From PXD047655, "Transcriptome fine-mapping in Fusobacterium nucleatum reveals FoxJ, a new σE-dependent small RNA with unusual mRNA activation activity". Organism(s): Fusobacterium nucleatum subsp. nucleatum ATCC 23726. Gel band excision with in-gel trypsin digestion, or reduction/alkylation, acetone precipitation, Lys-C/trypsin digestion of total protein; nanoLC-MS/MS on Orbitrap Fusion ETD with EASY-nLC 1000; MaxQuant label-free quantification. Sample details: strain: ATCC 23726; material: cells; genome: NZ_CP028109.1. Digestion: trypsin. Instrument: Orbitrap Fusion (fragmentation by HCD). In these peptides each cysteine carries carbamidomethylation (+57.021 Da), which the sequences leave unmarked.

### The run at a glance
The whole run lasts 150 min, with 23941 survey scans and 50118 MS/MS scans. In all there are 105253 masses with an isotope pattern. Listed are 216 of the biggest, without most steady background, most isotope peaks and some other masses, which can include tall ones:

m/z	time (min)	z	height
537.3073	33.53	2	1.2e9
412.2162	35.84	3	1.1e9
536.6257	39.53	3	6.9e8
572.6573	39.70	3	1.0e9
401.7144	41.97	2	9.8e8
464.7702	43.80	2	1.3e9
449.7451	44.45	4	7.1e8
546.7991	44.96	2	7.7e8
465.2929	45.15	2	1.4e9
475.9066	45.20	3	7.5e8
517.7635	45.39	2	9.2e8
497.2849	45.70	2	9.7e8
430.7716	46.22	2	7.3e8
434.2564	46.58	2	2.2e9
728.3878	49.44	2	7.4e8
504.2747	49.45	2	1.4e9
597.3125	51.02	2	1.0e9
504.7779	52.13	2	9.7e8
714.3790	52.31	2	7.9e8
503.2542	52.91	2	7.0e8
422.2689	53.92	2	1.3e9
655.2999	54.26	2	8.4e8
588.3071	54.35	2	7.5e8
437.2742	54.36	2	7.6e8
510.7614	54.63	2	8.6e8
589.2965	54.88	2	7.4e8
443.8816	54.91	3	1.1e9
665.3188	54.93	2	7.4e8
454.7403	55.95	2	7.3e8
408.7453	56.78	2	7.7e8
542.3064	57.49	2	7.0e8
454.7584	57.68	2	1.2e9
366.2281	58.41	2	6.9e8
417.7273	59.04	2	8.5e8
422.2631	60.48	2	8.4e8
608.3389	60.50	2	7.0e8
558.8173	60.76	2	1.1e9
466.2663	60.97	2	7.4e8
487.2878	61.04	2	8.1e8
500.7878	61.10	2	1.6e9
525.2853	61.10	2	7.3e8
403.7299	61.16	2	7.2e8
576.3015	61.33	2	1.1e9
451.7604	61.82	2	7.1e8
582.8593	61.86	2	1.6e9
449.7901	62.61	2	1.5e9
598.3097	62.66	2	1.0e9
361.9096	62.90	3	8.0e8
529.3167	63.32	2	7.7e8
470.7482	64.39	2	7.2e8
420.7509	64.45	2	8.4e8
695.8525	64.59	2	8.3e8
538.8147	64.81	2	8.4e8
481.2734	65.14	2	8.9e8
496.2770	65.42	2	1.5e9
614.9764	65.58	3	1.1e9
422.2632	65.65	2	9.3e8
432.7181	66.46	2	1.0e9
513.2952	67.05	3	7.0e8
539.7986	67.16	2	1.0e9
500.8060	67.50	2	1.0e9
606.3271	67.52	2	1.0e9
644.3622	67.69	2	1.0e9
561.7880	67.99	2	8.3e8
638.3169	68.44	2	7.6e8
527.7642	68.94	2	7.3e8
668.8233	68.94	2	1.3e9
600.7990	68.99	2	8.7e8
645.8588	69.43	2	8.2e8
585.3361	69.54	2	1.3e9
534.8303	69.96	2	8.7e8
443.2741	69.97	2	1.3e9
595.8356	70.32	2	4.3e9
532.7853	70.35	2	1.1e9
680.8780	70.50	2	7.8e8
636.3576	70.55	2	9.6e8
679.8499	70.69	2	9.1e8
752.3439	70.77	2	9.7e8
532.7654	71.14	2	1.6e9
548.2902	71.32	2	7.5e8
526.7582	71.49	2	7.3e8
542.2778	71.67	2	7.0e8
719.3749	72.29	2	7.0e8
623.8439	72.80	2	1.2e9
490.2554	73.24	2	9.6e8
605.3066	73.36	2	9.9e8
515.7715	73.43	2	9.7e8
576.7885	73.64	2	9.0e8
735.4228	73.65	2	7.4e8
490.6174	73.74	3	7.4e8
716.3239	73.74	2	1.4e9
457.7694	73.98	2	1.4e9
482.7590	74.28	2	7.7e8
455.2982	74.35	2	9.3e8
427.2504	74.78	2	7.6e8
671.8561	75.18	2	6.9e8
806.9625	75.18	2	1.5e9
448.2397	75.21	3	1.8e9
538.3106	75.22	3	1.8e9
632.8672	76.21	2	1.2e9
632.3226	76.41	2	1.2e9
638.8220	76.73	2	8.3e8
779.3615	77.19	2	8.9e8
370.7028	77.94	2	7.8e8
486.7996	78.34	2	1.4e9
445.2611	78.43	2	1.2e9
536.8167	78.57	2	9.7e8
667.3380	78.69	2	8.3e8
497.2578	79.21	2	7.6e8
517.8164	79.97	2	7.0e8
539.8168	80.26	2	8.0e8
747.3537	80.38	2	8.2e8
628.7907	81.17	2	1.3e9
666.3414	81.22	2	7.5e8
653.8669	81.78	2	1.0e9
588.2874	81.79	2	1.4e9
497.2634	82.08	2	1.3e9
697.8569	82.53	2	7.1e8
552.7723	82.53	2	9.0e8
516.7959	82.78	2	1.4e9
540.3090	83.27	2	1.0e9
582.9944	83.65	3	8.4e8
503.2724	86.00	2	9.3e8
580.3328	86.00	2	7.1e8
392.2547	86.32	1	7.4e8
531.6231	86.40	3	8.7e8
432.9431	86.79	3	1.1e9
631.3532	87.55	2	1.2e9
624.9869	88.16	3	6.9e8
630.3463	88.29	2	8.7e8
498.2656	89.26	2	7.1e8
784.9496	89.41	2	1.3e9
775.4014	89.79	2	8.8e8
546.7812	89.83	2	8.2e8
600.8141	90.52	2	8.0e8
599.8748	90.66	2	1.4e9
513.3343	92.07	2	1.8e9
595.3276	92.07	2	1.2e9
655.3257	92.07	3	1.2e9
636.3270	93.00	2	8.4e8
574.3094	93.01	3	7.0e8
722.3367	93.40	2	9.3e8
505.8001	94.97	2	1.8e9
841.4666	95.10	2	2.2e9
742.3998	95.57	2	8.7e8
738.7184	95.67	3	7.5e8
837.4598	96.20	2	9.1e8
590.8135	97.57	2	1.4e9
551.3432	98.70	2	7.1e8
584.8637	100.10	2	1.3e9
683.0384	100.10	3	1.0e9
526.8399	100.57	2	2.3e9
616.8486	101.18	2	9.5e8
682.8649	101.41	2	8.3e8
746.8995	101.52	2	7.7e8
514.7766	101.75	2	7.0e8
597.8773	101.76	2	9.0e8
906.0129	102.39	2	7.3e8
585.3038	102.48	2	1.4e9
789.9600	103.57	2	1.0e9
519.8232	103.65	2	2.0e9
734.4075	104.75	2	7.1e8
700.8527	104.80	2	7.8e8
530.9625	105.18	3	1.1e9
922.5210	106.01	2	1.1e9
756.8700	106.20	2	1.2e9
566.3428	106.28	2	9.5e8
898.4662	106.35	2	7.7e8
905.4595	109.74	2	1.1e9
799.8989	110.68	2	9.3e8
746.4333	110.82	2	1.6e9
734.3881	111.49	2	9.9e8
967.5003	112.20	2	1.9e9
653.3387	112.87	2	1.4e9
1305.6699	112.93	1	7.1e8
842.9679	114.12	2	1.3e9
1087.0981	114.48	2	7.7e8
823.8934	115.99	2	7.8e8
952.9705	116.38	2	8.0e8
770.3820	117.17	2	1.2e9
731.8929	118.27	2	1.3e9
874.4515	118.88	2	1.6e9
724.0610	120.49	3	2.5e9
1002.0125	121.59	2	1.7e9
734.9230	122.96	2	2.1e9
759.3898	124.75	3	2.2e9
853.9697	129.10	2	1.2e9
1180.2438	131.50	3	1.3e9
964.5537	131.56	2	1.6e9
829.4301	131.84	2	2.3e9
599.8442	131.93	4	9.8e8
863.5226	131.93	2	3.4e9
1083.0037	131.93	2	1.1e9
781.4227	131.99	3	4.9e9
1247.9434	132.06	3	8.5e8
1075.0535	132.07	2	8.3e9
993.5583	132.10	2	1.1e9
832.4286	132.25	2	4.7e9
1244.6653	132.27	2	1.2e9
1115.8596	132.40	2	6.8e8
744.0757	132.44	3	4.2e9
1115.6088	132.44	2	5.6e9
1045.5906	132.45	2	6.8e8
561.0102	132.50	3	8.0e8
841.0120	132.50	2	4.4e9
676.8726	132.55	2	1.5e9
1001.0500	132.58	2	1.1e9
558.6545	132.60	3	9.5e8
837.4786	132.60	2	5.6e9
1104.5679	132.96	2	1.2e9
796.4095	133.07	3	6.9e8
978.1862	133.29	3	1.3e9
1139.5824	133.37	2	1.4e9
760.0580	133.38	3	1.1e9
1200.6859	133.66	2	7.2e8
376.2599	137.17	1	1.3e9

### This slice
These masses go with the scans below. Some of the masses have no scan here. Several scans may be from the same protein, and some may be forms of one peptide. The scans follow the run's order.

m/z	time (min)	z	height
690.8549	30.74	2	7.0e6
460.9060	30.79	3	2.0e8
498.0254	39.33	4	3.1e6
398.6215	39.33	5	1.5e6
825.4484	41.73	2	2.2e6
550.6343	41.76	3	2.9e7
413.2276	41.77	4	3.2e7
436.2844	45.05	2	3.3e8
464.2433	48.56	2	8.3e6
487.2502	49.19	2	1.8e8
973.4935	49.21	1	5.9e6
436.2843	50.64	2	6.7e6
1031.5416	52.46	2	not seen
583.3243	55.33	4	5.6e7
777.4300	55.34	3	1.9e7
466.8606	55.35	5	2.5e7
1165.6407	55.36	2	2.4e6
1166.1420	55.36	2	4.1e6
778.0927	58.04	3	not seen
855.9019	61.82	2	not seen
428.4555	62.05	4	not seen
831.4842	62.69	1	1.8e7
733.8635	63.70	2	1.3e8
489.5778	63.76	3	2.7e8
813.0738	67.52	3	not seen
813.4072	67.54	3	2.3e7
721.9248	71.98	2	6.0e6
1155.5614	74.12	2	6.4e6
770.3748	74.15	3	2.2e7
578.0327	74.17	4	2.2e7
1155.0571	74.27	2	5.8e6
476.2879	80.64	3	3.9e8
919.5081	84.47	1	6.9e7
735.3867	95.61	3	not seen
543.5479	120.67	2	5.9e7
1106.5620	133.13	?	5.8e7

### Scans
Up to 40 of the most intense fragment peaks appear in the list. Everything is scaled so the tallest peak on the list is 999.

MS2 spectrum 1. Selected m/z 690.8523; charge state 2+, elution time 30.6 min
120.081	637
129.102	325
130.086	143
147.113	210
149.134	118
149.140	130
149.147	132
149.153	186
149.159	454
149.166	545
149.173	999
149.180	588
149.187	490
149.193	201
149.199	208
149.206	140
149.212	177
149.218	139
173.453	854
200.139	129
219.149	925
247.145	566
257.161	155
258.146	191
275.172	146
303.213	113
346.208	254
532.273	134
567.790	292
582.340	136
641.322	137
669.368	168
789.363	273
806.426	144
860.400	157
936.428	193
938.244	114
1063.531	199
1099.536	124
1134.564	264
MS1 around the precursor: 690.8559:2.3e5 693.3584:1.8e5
Fragment ions: 147.113 [y1]; 275.172 [y2]; 346.208 [y3]; 582.340 [y5]; 669.368 [y6]; 806.426 [y7]; 1063.531 [y10]; 532.273 [y10++]; 1134.564 [y11]; 567.790 [y11++]; 641.322 [y12++]; 247.145 [b2]; 936.428 [b9]; 129.102 [y1-H2O]; 130.086 [y1-NH3]; 257.161 [y2-H2O]; 258.146 [y2-NH3]; 219.149 [a2]; 120.081 [immonium F]
Interpretation: VFAGAEHSHVAQK - confident, 99%
From: Large ribosomal subunit protein uL13 (rplM, D5R9X0)

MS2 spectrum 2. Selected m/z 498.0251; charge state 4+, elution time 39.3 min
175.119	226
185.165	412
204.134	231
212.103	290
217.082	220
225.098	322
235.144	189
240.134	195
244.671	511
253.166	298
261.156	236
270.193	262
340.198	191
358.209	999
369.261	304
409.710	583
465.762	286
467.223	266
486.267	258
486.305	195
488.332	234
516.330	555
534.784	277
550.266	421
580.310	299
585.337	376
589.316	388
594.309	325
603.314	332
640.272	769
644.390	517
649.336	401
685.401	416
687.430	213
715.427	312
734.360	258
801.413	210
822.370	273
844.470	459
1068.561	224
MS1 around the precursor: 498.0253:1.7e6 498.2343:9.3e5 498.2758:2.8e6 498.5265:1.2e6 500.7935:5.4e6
Fragment ions: 261.156 [y2]; 358.209 [y3]; 486.305 [y4]; 685.401 [y6]; 270.193 [b2]; 369.261 [b3]; 516.330 [b4]; 644.390 [b6]; 715.427 [b7]; 844.470 [b8]; 1068.561 [b10]; 534.784 [b10++]; 603.314 [b11++]; 340.198 [y3-H2O]; 235.144 [y4-NH3++]; 253.166 [b2-NH3]; 594.309 [b11-H2O++]; 488.332 [a4]; 687.430 [a7]; 212.103 [int. PN]; 225.098 [int. HS]
Interpretation: LRVFAGAEHSHVAQKPNK - confident, 99%
From: Large ribosomal subunit protein uL13 (rplM, D5R9X0)

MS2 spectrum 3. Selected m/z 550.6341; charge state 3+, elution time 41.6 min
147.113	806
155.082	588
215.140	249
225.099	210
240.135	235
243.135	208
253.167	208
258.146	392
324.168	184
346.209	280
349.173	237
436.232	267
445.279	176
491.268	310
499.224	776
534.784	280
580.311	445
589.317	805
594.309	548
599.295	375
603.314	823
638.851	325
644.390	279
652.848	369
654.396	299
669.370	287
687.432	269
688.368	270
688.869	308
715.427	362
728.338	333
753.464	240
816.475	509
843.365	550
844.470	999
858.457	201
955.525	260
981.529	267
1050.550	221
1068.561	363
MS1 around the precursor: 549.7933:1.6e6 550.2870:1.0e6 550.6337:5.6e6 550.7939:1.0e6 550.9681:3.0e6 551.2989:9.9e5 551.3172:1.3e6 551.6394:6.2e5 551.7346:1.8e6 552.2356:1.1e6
Relative to scan 1, the neutral mass is about 269.19 Da heavier. Shared peaks include scan 1's y1, y3 and y6.
Fragment ions: 147.113 [y1]; 346.209 [y3]; 445.279 [y4]; 669.370 [y6]; 644.390 [b6]; 715.427 [b7]; 844.470 [b8]; 981.529 [b9]; 491.268 [b9++]; 1068.561 [b10]; 534.784 [b10++]; 603.314 [b11++]; 652.848 [b12++]; 688.368 [b13++]; 258.146 [y2-NH3]; 253.167 [b2-NH3]; 1050.550 [b10-H2O]; 594.309 [b11-H2O++]; 687.432 [a7]; 816.475 [a8]; 225.099 [int. HS]; 324.168 [int. SHV]; 436.232 [int. HVAQ]; 688.869 [b13++ isotope]
Interpretation: LRVFAGAEHSHVAQK - confident, 99%
From: Large ribosomal subunit protein uL13 (rplM, D5R9X0)

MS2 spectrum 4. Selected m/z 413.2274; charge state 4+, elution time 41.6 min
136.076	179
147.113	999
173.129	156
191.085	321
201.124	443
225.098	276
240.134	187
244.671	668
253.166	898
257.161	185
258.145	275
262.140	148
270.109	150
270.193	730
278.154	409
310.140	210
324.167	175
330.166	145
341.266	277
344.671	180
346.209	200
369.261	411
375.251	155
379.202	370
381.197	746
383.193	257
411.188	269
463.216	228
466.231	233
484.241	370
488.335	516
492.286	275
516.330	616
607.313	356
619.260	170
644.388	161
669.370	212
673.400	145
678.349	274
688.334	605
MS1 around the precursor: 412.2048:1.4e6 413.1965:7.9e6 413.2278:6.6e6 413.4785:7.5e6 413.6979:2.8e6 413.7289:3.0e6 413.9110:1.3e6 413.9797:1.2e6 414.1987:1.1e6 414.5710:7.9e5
Same neutral mass as scan 3, in a different charge state and at about the same time. Shared peaks include that scan's b6, y1, y3 and y6.
Fragment ions: 147.113 [y1]; 346.209 [y3]; 669.370 [y6]; 270.193 [b2]; 369.261 [b3]; 516.330 [b4]; 644.388 [b6]; 257.161 [y2-H2O]; 258.145 [y2-NH3]; 253.166 [b2-NH3]; 341.266 [a3]; 488.335 [a4]; 324.167 [int. SHV]
Interpretation: LRVFAGAEHSHVAQK - confident, 99%
From: Large ribosomal subunit protein uL13 (rplM, D5R9X0)

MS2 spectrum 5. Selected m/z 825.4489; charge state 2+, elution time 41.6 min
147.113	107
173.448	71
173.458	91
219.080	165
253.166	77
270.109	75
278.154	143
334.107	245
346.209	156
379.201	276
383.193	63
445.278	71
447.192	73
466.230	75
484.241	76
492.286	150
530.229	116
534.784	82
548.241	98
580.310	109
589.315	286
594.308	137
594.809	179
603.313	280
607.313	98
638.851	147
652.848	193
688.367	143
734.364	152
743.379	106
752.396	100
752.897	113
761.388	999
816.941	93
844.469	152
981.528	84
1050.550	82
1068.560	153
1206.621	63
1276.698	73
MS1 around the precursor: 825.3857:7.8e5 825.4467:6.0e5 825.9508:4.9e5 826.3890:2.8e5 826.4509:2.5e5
The same neutral mass as scan 3, at another charge and at about the same time. Recurring here: scan 3's b10, b10++, b11++, b12++, b13++, y1, y3 and y4.
Fragment ions: 147.113 [y1]; 346.209 [y3]; 445.278 [y4]; 844.469 [b8]; 981.528 [b9]; 1068.560 [b10]; 534.784 [b10++]; 603.313 [b11++]; 652.848 [b12++]; 688.367 [b13++]; 752.396 [b14++]; 253.166 [b2-NH3]; 1050.550 [b10-H2O]; 594.308 [b11-H2O++]; 816.941 [precursor-NH3++]; 594.809 [b11-H2O++ isotope]; 752.897 [b14++ isotope]
Interpretation: LRVFAGAEHSHVAQK - confident, 99%
From: Large ribosomal subunit protein uL13 (rplM, D5R9X0)

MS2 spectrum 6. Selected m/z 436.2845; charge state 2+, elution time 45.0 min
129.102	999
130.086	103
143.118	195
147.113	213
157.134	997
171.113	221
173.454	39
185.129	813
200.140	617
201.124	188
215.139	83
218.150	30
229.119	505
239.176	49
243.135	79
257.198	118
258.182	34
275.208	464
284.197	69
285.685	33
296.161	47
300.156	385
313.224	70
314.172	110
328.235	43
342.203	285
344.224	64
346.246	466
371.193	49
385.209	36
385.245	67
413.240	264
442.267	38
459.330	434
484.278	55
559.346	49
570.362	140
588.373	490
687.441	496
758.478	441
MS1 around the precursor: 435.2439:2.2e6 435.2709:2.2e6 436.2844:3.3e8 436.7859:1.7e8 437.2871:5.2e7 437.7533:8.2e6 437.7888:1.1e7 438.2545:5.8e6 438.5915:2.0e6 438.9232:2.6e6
Fragment ions: 147.113 [y1]; 275.208 [y2]; 346.246 [y3]; 459.330 [y4]; 588.373 [y5]; 687.441 [y6]; 344.224 [y6++]; 758.478 [y7]; 185.129 [b2]; 284.197 [b3]; 413.240 [b4]; 129.102 [y1-H2O]; 130.086 [y1-NH3]; 257.198 [y2-H2O]; 258.182 [y2-NH3]; 328.235 [y3-H2O]; 570.362 [y5-H2O]; 285.685 [y5-H2O++]; 157.134 [a2]; 385.245 [a4]; 143.118 [int. AV-CO]; 171.113 [int. AV]; 200.140 [int. AK]; 201.124 [int. VE-CO]; 215.139 [int. EI-CO]; 229.119 [int. VE]; 243.135 [int. EI]; 296.161 [int. EIA-H2O]; 300.156 [int. AVE]; 313.224 [int. IAK]; 314.172 [int. EIA]; 342.203 [int. VEI]; 442.267 [int. EIAK]
Interpretation: LAVEIAKK - tentative, 50%; else IAVEIAKK - tentative, 50%
The sequence fits with Ile and with Leu.
From: Large ribosomal subunit protein uL13 (rplM, D5R9X0)

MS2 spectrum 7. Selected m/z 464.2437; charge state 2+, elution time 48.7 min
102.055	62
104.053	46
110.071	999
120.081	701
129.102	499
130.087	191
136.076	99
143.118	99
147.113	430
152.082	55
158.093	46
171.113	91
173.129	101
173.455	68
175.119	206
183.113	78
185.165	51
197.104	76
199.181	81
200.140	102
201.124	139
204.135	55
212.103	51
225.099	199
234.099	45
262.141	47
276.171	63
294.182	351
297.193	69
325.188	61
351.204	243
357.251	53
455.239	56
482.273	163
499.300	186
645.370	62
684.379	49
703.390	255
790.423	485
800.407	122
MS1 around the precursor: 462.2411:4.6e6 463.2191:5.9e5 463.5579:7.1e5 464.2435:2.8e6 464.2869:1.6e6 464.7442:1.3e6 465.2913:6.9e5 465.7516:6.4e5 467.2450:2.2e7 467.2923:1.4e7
Fragment ions: 175.119 [y1]; 499.300 [y5]; 703.390 [y7]; 790.423 [y8]; 225.099 [b2]; 158.093 [y1-NH3]; 482.273 [y5-NH3]; 197.104 [a2]; 455.239 [precursor-H2O++]; 143.118 [int. GI-CO]; 171.113 [int. GI]; 212.103 [int. PGG]; 325.188 [int. PGGI]; 110.071 [immonium H]; 120.081 [immonium F]
Interpretation: HSGFPGGIR - confident, 98%
From: Large ribosomal subunit protein uL13 (rplM, D5R9X0)

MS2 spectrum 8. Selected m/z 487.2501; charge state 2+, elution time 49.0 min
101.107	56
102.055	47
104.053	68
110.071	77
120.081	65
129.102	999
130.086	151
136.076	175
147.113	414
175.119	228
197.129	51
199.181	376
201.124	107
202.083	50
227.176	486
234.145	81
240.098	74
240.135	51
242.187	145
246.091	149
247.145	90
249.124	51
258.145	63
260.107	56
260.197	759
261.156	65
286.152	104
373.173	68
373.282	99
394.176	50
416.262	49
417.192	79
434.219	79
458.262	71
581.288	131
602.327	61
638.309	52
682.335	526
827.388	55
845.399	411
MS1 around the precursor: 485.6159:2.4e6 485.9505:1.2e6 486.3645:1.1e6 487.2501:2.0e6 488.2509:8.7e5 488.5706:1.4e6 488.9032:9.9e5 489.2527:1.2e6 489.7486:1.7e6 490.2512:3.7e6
Fragment ions: 175.119 [y1]; 434.219 [y3]; 581.288 [y4]; 682.335 [y5]; 845.399 [y6]; 286.152 [y2-NH3]; 417.192 [y3-NH3]; 827.388 [y6-H2O]; 101.107 [a1]; 104.053 [immonium M]; 120.081 [immonium F]; 136.076 [immonium Y]
Interpretation: KYTFMQR - confident, 99%
From: Large ribosomal subunit protein uL13 (rplM, D5R9X0)

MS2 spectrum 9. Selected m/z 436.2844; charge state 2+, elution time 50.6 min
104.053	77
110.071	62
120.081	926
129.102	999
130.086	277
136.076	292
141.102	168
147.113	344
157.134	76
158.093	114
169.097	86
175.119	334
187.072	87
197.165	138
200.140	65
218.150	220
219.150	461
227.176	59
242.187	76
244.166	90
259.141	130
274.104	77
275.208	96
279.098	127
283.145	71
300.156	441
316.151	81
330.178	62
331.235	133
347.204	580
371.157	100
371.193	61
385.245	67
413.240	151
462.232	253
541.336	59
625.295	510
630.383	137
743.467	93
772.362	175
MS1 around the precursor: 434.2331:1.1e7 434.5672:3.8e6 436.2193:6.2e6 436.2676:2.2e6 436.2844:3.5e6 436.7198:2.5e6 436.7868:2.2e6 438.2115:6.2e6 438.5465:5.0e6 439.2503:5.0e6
Fragment ions: 147.113 [y1]; 218.150 [y2]; 331.235 [y3]; 630.383 [y6]; 743.467 [y7]; 242.187 [b2]; 541.336 [b5]; 129.102 [y1-H2O]; 130.086 [y1-NH3]; 200.140 [y2-H2O]
Interpretation: KLGEILAK - confident, 99%
From: Large ribosomal subunit protein uL13 (rplM, D5R9X0)

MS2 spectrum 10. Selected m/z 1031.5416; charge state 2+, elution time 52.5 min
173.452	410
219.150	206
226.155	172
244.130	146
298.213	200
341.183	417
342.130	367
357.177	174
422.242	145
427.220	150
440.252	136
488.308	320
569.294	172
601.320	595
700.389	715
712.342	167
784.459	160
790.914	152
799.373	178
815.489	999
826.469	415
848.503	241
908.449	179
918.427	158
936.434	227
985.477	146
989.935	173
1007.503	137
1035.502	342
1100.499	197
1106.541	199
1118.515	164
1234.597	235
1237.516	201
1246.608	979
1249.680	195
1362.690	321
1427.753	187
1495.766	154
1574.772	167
Fragment ions: 488.308 [y4]; 700.389 [y6]; 712.342 [b7]; 799.373 [b8]; 936.434 [b9]; 1035.502 [b10]; 1106.541 [b11]; 1234.597 [b12]; 1362.690 [b13]; 1574.772 [b15]; 918.427 [b9-H2O]; 219.150 [a2]; 1007.503 [a10]; 341.183 [int. KPN[+0.9840]]; 440.252 [int. PN[+0.9840]KV]; 569.294 [int. PN[+0.9840]KVE]
Interpretation: VFAGAEHSHVAQKPN[+0.9840]KVEL - fairly confident, 90%
From: Large ribosomal subunit protein uL13 (rplM, D5R9X0)

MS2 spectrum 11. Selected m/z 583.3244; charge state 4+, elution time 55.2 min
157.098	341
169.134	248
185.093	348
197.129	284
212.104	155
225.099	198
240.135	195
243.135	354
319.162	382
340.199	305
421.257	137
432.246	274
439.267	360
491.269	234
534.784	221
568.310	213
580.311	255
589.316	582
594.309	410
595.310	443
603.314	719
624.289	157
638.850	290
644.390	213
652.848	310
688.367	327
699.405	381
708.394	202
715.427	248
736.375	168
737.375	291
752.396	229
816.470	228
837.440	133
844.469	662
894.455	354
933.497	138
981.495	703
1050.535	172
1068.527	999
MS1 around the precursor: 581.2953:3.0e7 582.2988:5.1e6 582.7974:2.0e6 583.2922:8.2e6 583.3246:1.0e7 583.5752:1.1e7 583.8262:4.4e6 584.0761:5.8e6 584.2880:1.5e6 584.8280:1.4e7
Against scan 2, the neutral mass is about 341.20 Da heavier. Recurring here: scan 2's b6, b7, b8, b10++ and b11++. Moved by the same mass: that scan's y3 to 699.405 (y6 here).
Fragment ions: 699.405 [y6]; 644.390 [b6]; 715.427 [b7]; 844.469 [b8]; 491.269 [b9++]; 534.784 [b10++]; 603.314 [b11++]; 652.848 [b12++]; 688.367 [b13++]; 752.396 [b14++]; 243.135 [y2-H2O]; 594.309 [b11-H2O++]; 816.470 [a8]; 212.104 [int. PN]; 225.099 [int. HS]; 340.199 [int. KPN]; 439.267 [int. PNKV]; 568.310 [int. PNKVE]
Interpretation: LRVFAGAEHSHVAQKPNKVEL - confident, 99%
From: Large ribosomal subunit protein uL13 (rplM, D5R9X0)

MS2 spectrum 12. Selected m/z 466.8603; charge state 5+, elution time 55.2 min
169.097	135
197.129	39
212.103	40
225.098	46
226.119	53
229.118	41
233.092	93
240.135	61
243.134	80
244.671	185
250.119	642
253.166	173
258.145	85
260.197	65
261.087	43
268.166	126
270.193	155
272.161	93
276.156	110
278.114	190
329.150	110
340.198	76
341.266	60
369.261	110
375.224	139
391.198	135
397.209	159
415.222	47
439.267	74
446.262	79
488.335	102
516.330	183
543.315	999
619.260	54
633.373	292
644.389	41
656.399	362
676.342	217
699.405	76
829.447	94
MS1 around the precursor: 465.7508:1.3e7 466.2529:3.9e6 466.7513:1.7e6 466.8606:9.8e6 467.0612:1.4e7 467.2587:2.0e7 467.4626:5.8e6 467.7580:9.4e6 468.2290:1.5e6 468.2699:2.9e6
Compared with scan 2, the neutral mass is about 341.19 Da heavier. Recurring here: scan 2's b2, b3, b4 and b6. Shifted by that mass: scan 2's y3 to 699.405 (y6 here).
Fragment ions: 699.405 [y6]; 270.193 [b2]; 369.261 [b3]; 516.330 [b4]; 644.389 [b6]; 243.134 [y2-H2O]; 253.166 [b2-NH3]; 341.266 [a3]; 488.335 [a4]
Interpretation: LRVFAGAEHSHVAQKPNKVEL - fairly confident, 90%
From: Large ribosomal subunit protein uL13 (rplM, D5R9X0)

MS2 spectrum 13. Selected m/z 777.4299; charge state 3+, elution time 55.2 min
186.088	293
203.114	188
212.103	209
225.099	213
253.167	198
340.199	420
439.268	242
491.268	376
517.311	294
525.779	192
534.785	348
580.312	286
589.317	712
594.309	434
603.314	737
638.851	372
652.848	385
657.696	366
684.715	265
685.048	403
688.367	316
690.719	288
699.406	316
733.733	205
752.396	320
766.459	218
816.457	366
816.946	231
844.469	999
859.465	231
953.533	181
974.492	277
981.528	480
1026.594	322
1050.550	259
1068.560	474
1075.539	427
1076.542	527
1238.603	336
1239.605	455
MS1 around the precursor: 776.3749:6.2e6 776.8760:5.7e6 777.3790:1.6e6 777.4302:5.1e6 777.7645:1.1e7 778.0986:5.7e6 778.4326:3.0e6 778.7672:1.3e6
The same neutral mass as scan 11, in a different charge state and at about the same time. Recurring here: that scan's b8, b9++, b10++, b11++, b12++, b13++, b14++ and y6.
Fragment ions: 699.406 [y6]; 1026.594 [y9]; 844.469 [b8]; 981.528 [b9]; 491.268 [b9++]; 1068.560 [b10]; 534.785 [b10++]; 603.314 [b11++]; 652.848 [b12++]; 688.367 [b13++]; 752.396 [b14++]; 253.167 [b2-NH3]; 1050.550 [b10-H2O]; 525.779 [b10-H2O++]; 594.309 [b11-H2O++]; 953.533 [a9]; 212.103 [int. PN]; 225.099 [int. HS]; 340.199 [int. KPN]; 439.268 [int. PNKV]
Interpretation: LRVFAGAEHSHVAQKPNKVEL - fairly confident, 90%
From: Large ribosomal subunit protein uL13 (rplM, D5R9X0)
Apparently also in the isolation window: GAGQYTDENVTIQR (2+, m/z 776.37): 186.088 [b3]; 517.311 [y4]; 859.465 [y7]; 974.492 [y8]; 1075.539 [y9]; 1238.603 [y10]

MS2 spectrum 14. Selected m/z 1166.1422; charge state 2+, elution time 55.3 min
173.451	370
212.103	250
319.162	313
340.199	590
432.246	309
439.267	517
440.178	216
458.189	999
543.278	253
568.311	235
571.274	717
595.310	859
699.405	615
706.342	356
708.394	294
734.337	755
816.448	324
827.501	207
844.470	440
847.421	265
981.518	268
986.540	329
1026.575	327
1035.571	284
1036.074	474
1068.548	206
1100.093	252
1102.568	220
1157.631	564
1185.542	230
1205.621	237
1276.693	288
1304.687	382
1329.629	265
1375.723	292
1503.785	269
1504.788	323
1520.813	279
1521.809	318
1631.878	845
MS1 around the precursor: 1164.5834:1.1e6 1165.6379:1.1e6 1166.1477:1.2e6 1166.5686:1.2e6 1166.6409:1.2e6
Fragment ions: 699.405 [y6]; 827.501 [y7]; 844.470 [b8]; 981.518 [b9]; 1068.548 [b10]; 1205.621 [b11]; 1304.687 [b12]; 1375.723 [b13]; 1503.785 [b14]; 1631.878 [b15]; 816.448 [b15++]; 1035.571 [b19++]; 1100.093 [b20++]; 1276.693 [a12]; 340.199 [int. KPN]; 439.267 [int. PNKV]; 568.311 [int. PNKVE]; 1036.074 [b19++ isotope]; 1504.788 [b14 isotope]
Interpretation: LRVFAGAEHSHVAQKPNKVEL with an M+1 precursor - confident, 99%
From: Large ribosomal subunit protein uL13 (rplM, D5R9X0)

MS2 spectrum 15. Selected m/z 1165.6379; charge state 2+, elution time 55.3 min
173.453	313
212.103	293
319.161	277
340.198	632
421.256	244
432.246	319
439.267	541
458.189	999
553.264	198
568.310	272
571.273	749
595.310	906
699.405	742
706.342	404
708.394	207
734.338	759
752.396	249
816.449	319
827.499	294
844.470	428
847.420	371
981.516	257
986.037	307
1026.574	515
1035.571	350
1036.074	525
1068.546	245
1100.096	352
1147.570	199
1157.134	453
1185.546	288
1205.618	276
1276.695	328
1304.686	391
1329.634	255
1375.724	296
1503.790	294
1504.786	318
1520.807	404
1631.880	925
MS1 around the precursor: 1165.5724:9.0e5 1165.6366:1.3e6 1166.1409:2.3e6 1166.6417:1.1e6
Same neutral mass as scan 13, at another charge and at about the same time. The peaks in common include that scan's b8, b14++ and y6.
Fragment ions: 699.405 [y6]; 827.499 [y7]; 844.470 [b8]; 1205.618 [b11]; 1304.686 [b12]; 1375.724 [b13]; 1503.790 [b14]; 752.396 [b14++]; 1631.880 [b15]; 816.449 [b15++]; 986.037 [b18++]; 1035.571 [b19++]; 1100.096 [b20++]; 1276.695 [a12]; 1157.134 [precursor-NH3++]; 212.103 [int. PN]; 340.198 [int. KPN]; 439.267 [int. PNKV]; 568.310 [int. PNKVE]; 1036.074 [b19++ isotope]; 1504.786 [b14 isotope]
Interpretation: LRVFAGAEHSHVAQKPNKVEL - confident, 99%
From: Large ribosomal subunit protein uL13 (rplM, D5R9X0)

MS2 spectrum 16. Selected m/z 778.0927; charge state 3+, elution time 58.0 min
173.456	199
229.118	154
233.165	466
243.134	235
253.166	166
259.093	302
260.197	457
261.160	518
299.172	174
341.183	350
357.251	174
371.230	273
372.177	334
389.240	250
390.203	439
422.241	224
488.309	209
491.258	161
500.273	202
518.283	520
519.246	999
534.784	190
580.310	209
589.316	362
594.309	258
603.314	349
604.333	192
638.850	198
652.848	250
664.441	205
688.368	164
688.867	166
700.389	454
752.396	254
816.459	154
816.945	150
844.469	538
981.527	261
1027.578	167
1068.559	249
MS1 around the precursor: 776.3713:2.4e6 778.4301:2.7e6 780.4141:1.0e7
Fragment ions: 488.309 [y4]; 700.389 [y6]; 1027.578 [y9]; 844.469 [b8]; 981.527 [b9]; 1068.559 [b10]; 534.784 [b10++]; 603.314 [b11++]; 652.848 [b12++]; 688.368 [b13++]; 752.396 [b14++]; 243.134 [y2-H2O]; 253.166 [b2-NH3]; 594.309 [b11-H2O++]; 299.172 [int. VAQ]; 341.183 [int. KPN[+0.9840]]; 688.867 [b13++ isotope]
Interpretation: LRVFAGAEHSHVAQKPN[+0.9840]KVEL with an M+1 precursor - fairly confident, 90%
From: Large ribosomal subunit protein uL13 (rplM, D5R9X0)

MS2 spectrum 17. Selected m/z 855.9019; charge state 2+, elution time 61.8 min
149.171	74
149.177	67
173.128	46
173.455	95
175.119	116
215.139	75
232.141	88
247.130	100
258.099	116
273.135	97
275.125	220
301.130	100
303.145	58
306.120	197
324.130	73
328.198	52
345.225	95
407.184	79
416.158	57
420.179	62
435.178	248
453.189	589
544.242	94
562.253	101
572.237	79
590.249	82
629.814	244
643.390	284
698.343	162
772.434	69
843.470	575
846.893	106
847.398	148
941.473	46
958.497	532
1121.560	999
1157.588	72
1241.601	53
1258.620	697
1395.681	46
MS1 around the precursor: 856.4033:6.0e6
Fragment ions: 175.119 [y1]; 232.141 [y2]; 345.225 [y3]; 643.390 [y6]; 772.434 [y7]; 843.470 [y8]; 958.497 [y9]; 1121.560 [y10]; 1258.620 [y11]; 629.814 [y11++]; 1395.681 [y12]; 698.343 [y12++]; 453.189 [b3]; 590.249 [b4]; 328.198 [y3-NH3]; 941.473 [y9-NH3]; 1241.601 [y11-NH3]; 435.178 [b3-H2O]; 572.237 [b4-H2O]; 562.253 [a4]; 846.893 [precursor-H2O++]; 847.398 [precursor-NH3++]; 247.130 [int. HH-CO]; 273.135 [int. HY-CO]; 275.125 [int. HH]; 301.130 [int. HY]; 416.158 [int. HYD]
Interpretation: EWHHYDAEGQILGR - confident, 99%
From: Large ribosomal subunit protein uL13 (rplM, D5R9X0)

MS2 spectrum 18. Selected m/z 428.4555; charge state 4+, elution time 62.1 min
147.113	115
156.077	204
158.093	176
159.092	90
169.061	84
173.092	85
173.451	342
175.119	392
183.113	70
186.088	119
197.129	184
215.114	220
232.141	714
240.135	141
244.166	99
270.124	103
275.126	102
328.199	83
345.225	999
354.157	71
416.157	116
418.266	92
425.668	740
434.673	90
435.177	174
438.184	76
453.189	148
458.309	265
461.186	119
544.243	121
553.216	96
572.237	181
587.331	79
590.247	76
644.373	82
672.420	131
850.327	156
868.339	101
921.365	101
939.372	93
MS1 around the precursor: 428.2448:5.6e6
The same neutral mass as scan 17, in a different charge state and at about the same time. Shared peaks include that scan's b3, b4, y1, y2 and y3.
Fragment ions: 175.119 [y1]; 232.141 [y2]; 345.225 [y3]; 458.309 [y4]; 453.189 [b3]; 590.247 [b4]; 868.339 [b6]; 434.673 [b6++]; 939.372 [b7]; 158.093 [y1-NH3]; 215.114 [y2-NH3]; 328.199 [y3-NH3]; 435.177 [b3-H2O]; 572.237 [b4-H2O]; 850.327 [b6-H2O]; 425.668 [b6-H2O++]; 921.365 [b7-H2O]; 461.186 [b7-H2O++]; 186.088 [int. GQ]; 275.126 [int. HH]; 416.157 [int. HYD]; 553.216 [int. HHYD]; 159.092 [immonium W]
Interpretation: EWHHYDAEGQILGR - confident, 99%
From: Large ribosomal subunit protein uL13 (rplM, D5R9X0)

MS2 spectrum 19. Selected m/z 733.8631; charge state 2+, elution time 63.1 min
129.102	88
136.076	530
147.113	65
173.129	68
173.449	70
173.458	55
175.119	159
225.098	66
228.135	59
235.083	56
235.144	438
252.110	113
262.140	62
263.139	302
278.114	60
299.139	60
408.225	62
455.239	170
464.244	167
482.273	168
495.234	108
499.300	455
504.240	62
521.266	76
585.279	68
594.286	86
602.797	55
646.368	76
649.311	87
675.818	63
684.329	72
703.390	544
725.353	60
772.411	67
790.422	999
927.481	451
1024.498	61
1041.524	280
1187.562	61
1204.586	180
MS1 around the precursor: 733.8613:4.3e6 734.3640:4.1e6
Compared with scan 7, this peptide measures about 539.24 Da heavier. The peaks in common include that scan's y1, y5, y7 and y8.
Fragment ions: 175.119 [y1]; 499.300 [y5]; 646.368 [y6]; 703.390 [y7]; 790.422 [y8]; 927.481 [y9]; 464.244 [y9++]; 1041.524 [y10]; 521.266 [y10++]; 1204.586 [y11]; 602.797 [y11++]; 684.329 [y12++]; 263.139 [b2]; 482.273 [y5-NH3]; 772.411 [y8-H2O]; 455.239 [y9-H2O++]; 1024.498 [y10-NH3]; 1187.562 [y11-NH3]; 594.286 [y11-NH3++]; 675.818 [y12-NH3++]; 235.144 [a2]; 725.353 [precursor-NH3++]; 225.098 [int. HS]; 228.135 [int. GGI]; 252.110 [int. NH]; 278.114 [int. YN]; 136.076 [immonium Y]
Interpretation: VYYNHSGFPGGIR - confident, 99%
From: Large ribosomal subunit protein uL13 (rplM, D5R9X0)

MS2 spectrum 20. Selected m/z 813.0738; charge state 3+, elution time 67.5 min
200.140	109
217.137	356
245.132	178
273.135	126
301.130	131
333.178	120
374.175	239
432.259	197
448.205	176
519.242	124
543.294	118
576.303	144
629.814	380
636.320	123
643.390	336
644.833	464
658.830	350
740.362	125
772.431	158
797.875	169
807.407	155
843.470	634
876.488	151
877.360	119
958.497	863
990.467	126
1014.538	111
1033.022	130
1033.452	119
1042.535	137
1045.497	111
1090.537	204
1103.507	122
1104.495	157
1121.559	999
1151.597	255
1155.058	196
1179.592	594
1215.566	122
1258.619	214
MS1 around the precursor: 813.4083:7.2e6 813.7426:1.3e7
Relative to scan 17, the neutral mass is about 726.41 Da heavier. Shared peaks include scan 17's y6, y7, y8, y9, y10, y11 and y11++. Moved by the same mass: scan 17's b3 to 1179.592 (b9 here).
Fragment ions: 643.390 [y6]; 772.431 [y7]; 843.470 [y8]; 958.497 [y9]; 1121.559 [y10]; 1258.619 [y11]; 629.814 [y11++]; 1033.022 [y17++]; 1090.537 [y18++]; 1155.058 [y19++]; 1042.535 [b8]; 1179.592 [b9]; 658.830 [b10++]; 740.362 [b11++]; 797.875 [b12++]; 1014.538 [a8]; 1151.597 [a9]; 273.135 [int. HY-CO]; 301.130 [int. HY]
Interpretation: KEDVVREWHHYDAEGQILGR - confident, 99%
From: Large ribosomal subunit protein uL13 (rplM, D5R9X0)

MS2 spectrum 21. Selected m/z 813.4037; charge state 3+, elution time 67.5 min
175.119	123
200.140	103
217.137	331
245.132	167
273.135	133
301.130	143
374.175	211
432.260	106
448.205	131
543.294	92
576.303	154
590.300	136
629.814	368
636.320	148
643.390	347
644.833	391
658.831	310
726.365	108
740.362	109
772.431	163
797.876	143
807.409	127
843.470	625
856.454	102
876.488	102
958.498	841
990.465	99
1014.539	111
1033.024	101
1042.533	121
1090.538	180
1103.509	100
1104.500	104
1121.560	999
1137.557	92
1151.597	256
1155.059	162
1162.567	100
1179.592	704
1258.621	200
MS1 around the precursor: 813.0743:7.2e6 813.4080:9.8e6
Fragment ions: 175.119 [y1]; 643.390 [y6]; 772.431 [y7]; 843.470 [y8]; 958.498 [y9]; 1121.560 [y10]; 1258.621 [y11]; 629.814 [y11++]; 1033.024 [y17++]; 1090.538 [y18++]; 1155.059 [y19++]; 856.454 [b7]; 1042.533 [b8]; 1179.592 [b9]; 590.300 [b9++]; 658.831 [b10++]; 740.362 [b11++]; 797.876 [b12++]; 990.465 [b16++]; 1162.567 [b9-NH3]; 1014.539 [a8]; 1151.597 [a9]; 273.135 [int. HY-CO]; 301.130 [int. HY]
Interpretation: KEDVVREWHHYDAEGQILGR with an M+1 precursor - confident, 99%
From: Large ribosomal subunit protein uL13 (rplM, D5R9X0)

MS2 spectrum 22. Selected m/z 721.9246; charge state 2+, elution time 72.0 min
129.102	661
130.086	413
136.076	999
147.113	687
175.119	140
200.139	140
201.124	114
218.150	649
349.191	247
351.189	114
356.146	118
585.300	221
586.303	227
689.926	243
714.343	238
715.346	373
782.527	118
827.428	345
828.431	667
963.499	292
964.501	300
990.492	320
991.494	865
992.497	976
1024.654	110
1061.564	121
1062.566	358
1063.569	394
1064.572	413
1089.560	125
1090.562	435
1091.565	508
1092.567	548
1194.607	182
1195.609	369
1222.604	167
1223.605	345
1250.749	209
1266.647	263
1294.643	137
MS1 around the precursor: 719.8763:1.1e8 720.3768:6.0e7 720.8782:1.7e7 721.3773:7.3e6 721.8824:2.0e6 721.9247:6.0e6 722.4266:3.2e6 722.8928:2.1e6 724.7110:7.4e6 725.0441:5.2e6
Fragment ions: -
Interpretation: no confident match

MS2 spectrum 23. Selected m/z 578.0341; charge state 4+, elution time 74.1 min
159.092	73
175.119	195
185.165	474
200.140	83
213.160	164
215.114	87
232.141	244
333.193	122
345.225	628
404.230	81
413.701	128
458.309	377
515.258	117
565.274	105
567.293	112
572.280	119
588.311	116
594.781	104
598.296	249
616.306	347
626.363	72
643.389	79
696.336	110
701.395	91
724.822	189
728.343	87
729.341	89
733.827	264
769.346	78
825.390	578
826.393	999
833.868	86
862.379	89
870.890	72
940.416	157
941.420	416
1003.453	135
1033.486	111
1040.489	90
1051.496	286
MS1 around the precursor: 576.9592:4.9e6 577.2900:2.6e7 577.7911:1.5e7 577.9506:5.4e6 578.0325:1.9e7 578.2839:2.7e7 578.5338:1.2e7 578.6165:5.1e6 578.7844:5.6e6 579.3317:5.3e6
Relative to scan 20, this peptide measures about 128.09 Da lighter. The peaks in common include that scan's y6. Shifted by that mass, divided by the ion's charge: that scan's b9 to 1051.496 (b8 here), b10++ to 594.781 (b9++ here), b12++ to 733.827 (b11++ here).
Fragment ions: 175.119 [y1]; 232.141 [y2]; 345.225 [y3]; 458.309 [y4]; 643.389 [y6]; 1051.496 [b8]; 594.781 [b9++]; 733.827 [b11++]; 769.346 [b12++]; 833.868 [b13++]; 862.379 [b14++]; 215.114 [y2-NH3]; 626.363 [y6-NH3]; 1033.486 [b8-H2O]; 724.822 [b11-H2O++]; 159.092 [immonium W]
Interpretation: EDVVREWHHYDAEGQILGR - confident, 99%
From: Large ribosomal subunit protein uL13 (rplM, D5R9X0)

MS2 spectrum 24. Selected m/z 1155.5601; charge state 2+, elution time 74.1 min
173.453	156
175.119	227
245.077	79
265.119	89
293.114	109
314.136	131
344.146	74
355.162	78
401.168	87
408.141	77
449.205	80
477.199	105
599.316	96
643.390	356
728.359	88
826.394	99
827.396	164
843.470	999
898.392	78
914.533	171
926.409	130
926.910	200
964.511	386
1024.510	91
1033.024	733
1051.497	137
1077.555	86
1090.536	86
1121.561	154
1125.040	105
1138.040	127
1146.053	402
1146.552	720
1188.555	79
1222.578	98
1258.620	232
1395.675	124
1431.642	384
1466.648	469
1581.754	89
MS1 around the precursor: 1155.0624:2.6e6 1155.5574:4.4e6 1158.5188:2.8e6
Fragment ions: 175.119 [y1]; 643.390 [y6]; 843.470 [y8]; 1121.561 [y10]; 1258.620 [y11]; 1395.675 [y12]; 1581.754 [y13]; 1033.024 [y17++]; 1090.536 [y18++]; 245.077 [b2]; 344.146 [b3]; 599.316 [b5]; 728.359 [b6]; 1051.497 [b8]; 1188.555 [b9]; 1466.648 [b11]; 926.409 [b15++]; 1024.510 [y17-NH3++]; 1146.053 [precursor-H2O++]; 1146.552 [precursor-NH3++]; 926.910 [b15++ isotope]
Interpretation: EDVVREWHHYDAEGQILGR with an M+1 precursor - confident, 99%
From: Large ribosomal subunit protein uL13 (rplM, D5R9X0)

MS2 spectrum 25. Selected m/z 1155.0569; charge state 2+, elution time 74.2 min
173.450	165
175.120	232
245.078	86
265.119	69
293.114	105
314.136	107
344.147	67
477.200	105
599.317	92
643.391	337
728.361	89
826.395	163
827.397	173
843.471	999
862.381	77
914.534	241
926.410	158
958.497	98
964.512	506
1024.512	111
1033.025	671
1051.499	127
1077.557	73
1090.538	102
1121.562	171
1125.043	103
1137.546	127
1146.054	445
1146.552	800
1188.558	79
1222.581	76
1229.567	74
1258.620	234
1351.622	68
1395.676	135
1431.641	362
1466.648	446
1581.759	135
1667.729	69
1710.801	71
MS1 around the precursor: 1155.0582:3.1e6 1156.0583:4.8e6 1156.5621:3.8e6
Same neutral mass as scan 23, at another charge and at about the same time. Recurring here: that scan's b8, b14++, y1 and y6.
Fragment ions: 175.120 [y1]; 643.391 [y6]; 843.471 [y8]; 958.497 [y9]; 1121.562 [y10]; 1258.620 [y11]; 1395.676 [y12]; 1581.759 [y13]; 1710.801 [y14]; 1033.025 [y17++]; 1090.538 [y18++]; 245.078 [b2]; 344.147 [b3]; 599.317 [b5]; 728.361 [b6]; 1051.499 [b8]; 1188.558 [b9]; 1351.622 [b10]; 1466.648 [b11]; 862.381 [b14++]; 926.410 [b15++]; 1024.512 [y17-NH3++]; 1146.054 [precursor-H2O++]; 1146.552 [precursor-NH3++]
Interpretation: EDVVREWHHYDAEGQILGR - confident, 99%
From: Large ribosomal subunit protein uL13 (rplM, D5R9X0)

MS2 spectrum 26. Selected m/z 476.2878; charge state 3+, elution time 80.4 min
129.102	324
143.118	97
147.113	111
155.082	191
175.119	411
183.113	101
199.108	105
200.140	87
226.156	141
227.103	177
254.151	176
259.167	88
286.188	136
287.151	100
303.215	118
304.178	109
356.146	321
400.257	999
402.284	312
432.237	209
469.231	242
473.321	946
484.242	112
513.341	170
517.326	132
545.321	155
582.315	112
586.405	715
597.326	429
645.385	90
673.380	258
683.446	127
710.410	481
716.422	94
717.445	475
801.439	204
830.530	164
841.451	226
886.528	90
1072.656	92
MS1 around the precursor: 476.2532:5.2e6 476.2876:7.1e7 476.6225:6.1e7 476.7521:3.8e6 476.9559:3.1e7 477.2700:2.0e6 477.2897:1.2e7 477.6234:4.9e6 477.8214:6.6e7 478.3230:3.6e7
Fragment ions: 175.119 [y1]; 303.215 [y2]; 402.284 [y3]; 473.321 [y4]; 586.405 [y5]; 717.445 [y6]; 830.530 [y7]; 1072.656 [y9]; 226.156 [b2]; 484.242 [b4]; 597.326 [b5]; 710.410 [b6]; 841.451 [b7]; 286.188 [y2-NH3]; 199.108 [int. PE-CO]; 227.103 [int. PE]; 356.146 [int. PEE]; 469.231 [int. PEEL]; 582.315 [int. PEELL]
Interpretation: KPEELLMLAVKR - confident, 99%
From: Large ribosomal subunit protein uL13 (rplM, D5R9X0)

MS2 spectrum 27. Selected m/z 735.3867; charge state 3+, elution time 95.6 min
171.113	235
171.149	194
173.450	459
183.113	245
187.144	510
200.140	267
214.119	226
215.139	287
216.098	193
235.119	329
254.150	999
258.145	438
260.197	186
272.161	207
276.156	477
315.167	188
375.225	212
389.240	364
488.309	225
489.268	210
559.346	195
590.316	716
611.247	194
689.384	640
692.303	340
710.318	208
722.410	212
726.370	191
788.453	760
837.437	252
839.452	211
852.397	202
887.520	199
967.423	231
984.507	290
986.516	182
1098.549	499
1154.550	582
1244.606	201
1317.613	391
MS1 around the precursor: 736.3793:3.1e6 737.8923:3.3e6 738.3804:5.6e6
Fragment ions: 276.156 [y2]; 375.225 [y3]; 489.268 [y4]; 590.316 [y5]; 689.384 [y6]; 788.453 [y7]; 887.520 [y8]; 215.139 [b2]; 1154.550 [b11]; 1317.613 [b12]; 258.145 [y2-H2O]; 187.144 [a2]; 214.119 [int. NV]; 216.098 [int. TN]; 235.119 [int. PH]; 315.167 [int. VTN]
Interpretation: LTFTPHIDGGDYVVVTNVEK - tentative, 45%; else ITFTPHIDGGDYVVVTNVEK - tentative, 45%
The sequence fits with Ile and with Leu.
From: Large ribosomal subunit protein uL13 (rplM, D5R9X0)

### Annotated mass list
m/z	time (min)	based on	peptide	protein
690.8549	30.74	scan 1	VFAGAEHSHVAQK	rplM
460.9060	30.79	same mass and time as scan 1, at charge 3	VFAGAEHSHVAQK	rplM
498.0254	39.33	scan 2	LRVFAGAEHSHVAQKPNK	rplM
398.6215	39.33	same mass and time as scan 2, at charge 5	LRVFAGAEHSHVAQKPNK	rplM
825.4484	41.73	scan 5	LRVFAGAEHSHVAQK	rplM
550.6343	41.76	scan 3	LRVFAGAEHSHVAQK	rplM
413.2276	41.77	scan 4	LRVFAGAEHSHVAQK	rplM
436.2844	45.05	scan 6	LAVEIAKK (I or L uncertain)	rplM
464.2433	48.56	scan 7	HSGFPGGIR	rplM
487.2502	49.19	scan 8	KYTFMQR	rplM
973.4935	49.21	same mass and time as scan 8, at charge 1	KYTFMQR	rplM
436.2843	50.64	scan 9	KLGEILAK	rplM
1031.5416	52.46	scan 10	VFAGAEHSHVAQKPN[+0.9840]KVEL	rplM
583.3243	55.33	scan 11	LRVFAGAEHSHVAQKPNKVEL	rplM
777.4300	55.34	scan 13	LRVFAGAEHSHVAQKPNKVEL	rplM
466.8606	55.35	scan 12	LRVFAGAEHSHVAQKPNKVEL	rplM
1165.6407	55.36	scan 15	LRVFAGAEHSHVAQKPNKVEL	rplM
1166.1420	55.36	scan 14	LRVFAGAEHSHVAQKPNKVEL with an M+1 precursor	rplM
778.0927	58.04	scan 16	LRVFAGAEHSHVAQKPN[+0.9840]KVEL with an M+1 precursor	rplM
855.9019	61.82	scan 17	EWHHYDAEGQILGR	rplM
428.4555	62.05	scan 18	EWHHYDAEGQILGR	rplM
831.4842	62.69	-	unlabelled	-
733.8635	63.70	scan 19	VYYNHSGFPGGIR	rplM
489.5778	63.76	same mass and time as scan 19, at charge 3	VYYNHSGFPGGIR	rplM
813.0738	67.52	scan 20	KEDVVREWHHYDAEGQILGR	rplM
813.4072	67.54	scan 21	KEDVVREWHHYDAEGQILGR with an M+1 precursor	rplM
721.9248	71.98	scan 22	unlabelled	-
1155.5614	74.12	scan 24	EDVVREWHHYDAEGQILGR with an M+1 precursor	rplM
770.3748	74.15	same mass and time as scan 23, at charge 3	EDVVREWHHYDAEGQILGR	rplM
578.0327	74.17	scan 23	EDVVREWHHYDAEGQILGR	rplM
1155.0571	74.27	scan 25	EDVVREWHHYDAEGQILGR	rplM
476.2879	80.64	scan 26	KPEELLMLAVKR	rplM
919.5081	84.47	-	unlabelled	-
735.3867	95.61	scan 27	LTFTPHIDGGDYVVVTNVEK (I or L uncertain)	rplM
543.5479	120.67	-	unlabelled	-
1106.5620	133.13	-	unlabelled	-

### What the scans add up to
- Scans 1, 2, 3, 4, 5, 6, 7, 8, 9, 10, 11, 12, 13, 14, 15, 16, 17, 18, 19, 20, 21, 23, 24, 25, 26 and 27: 15 peptides of Large ribosomal subunit protein uL13 (rplM, D5R9X0). These scans cover residues 3-37, 44-63, 75-87, 90-109 and 124-144 of its 144 residues.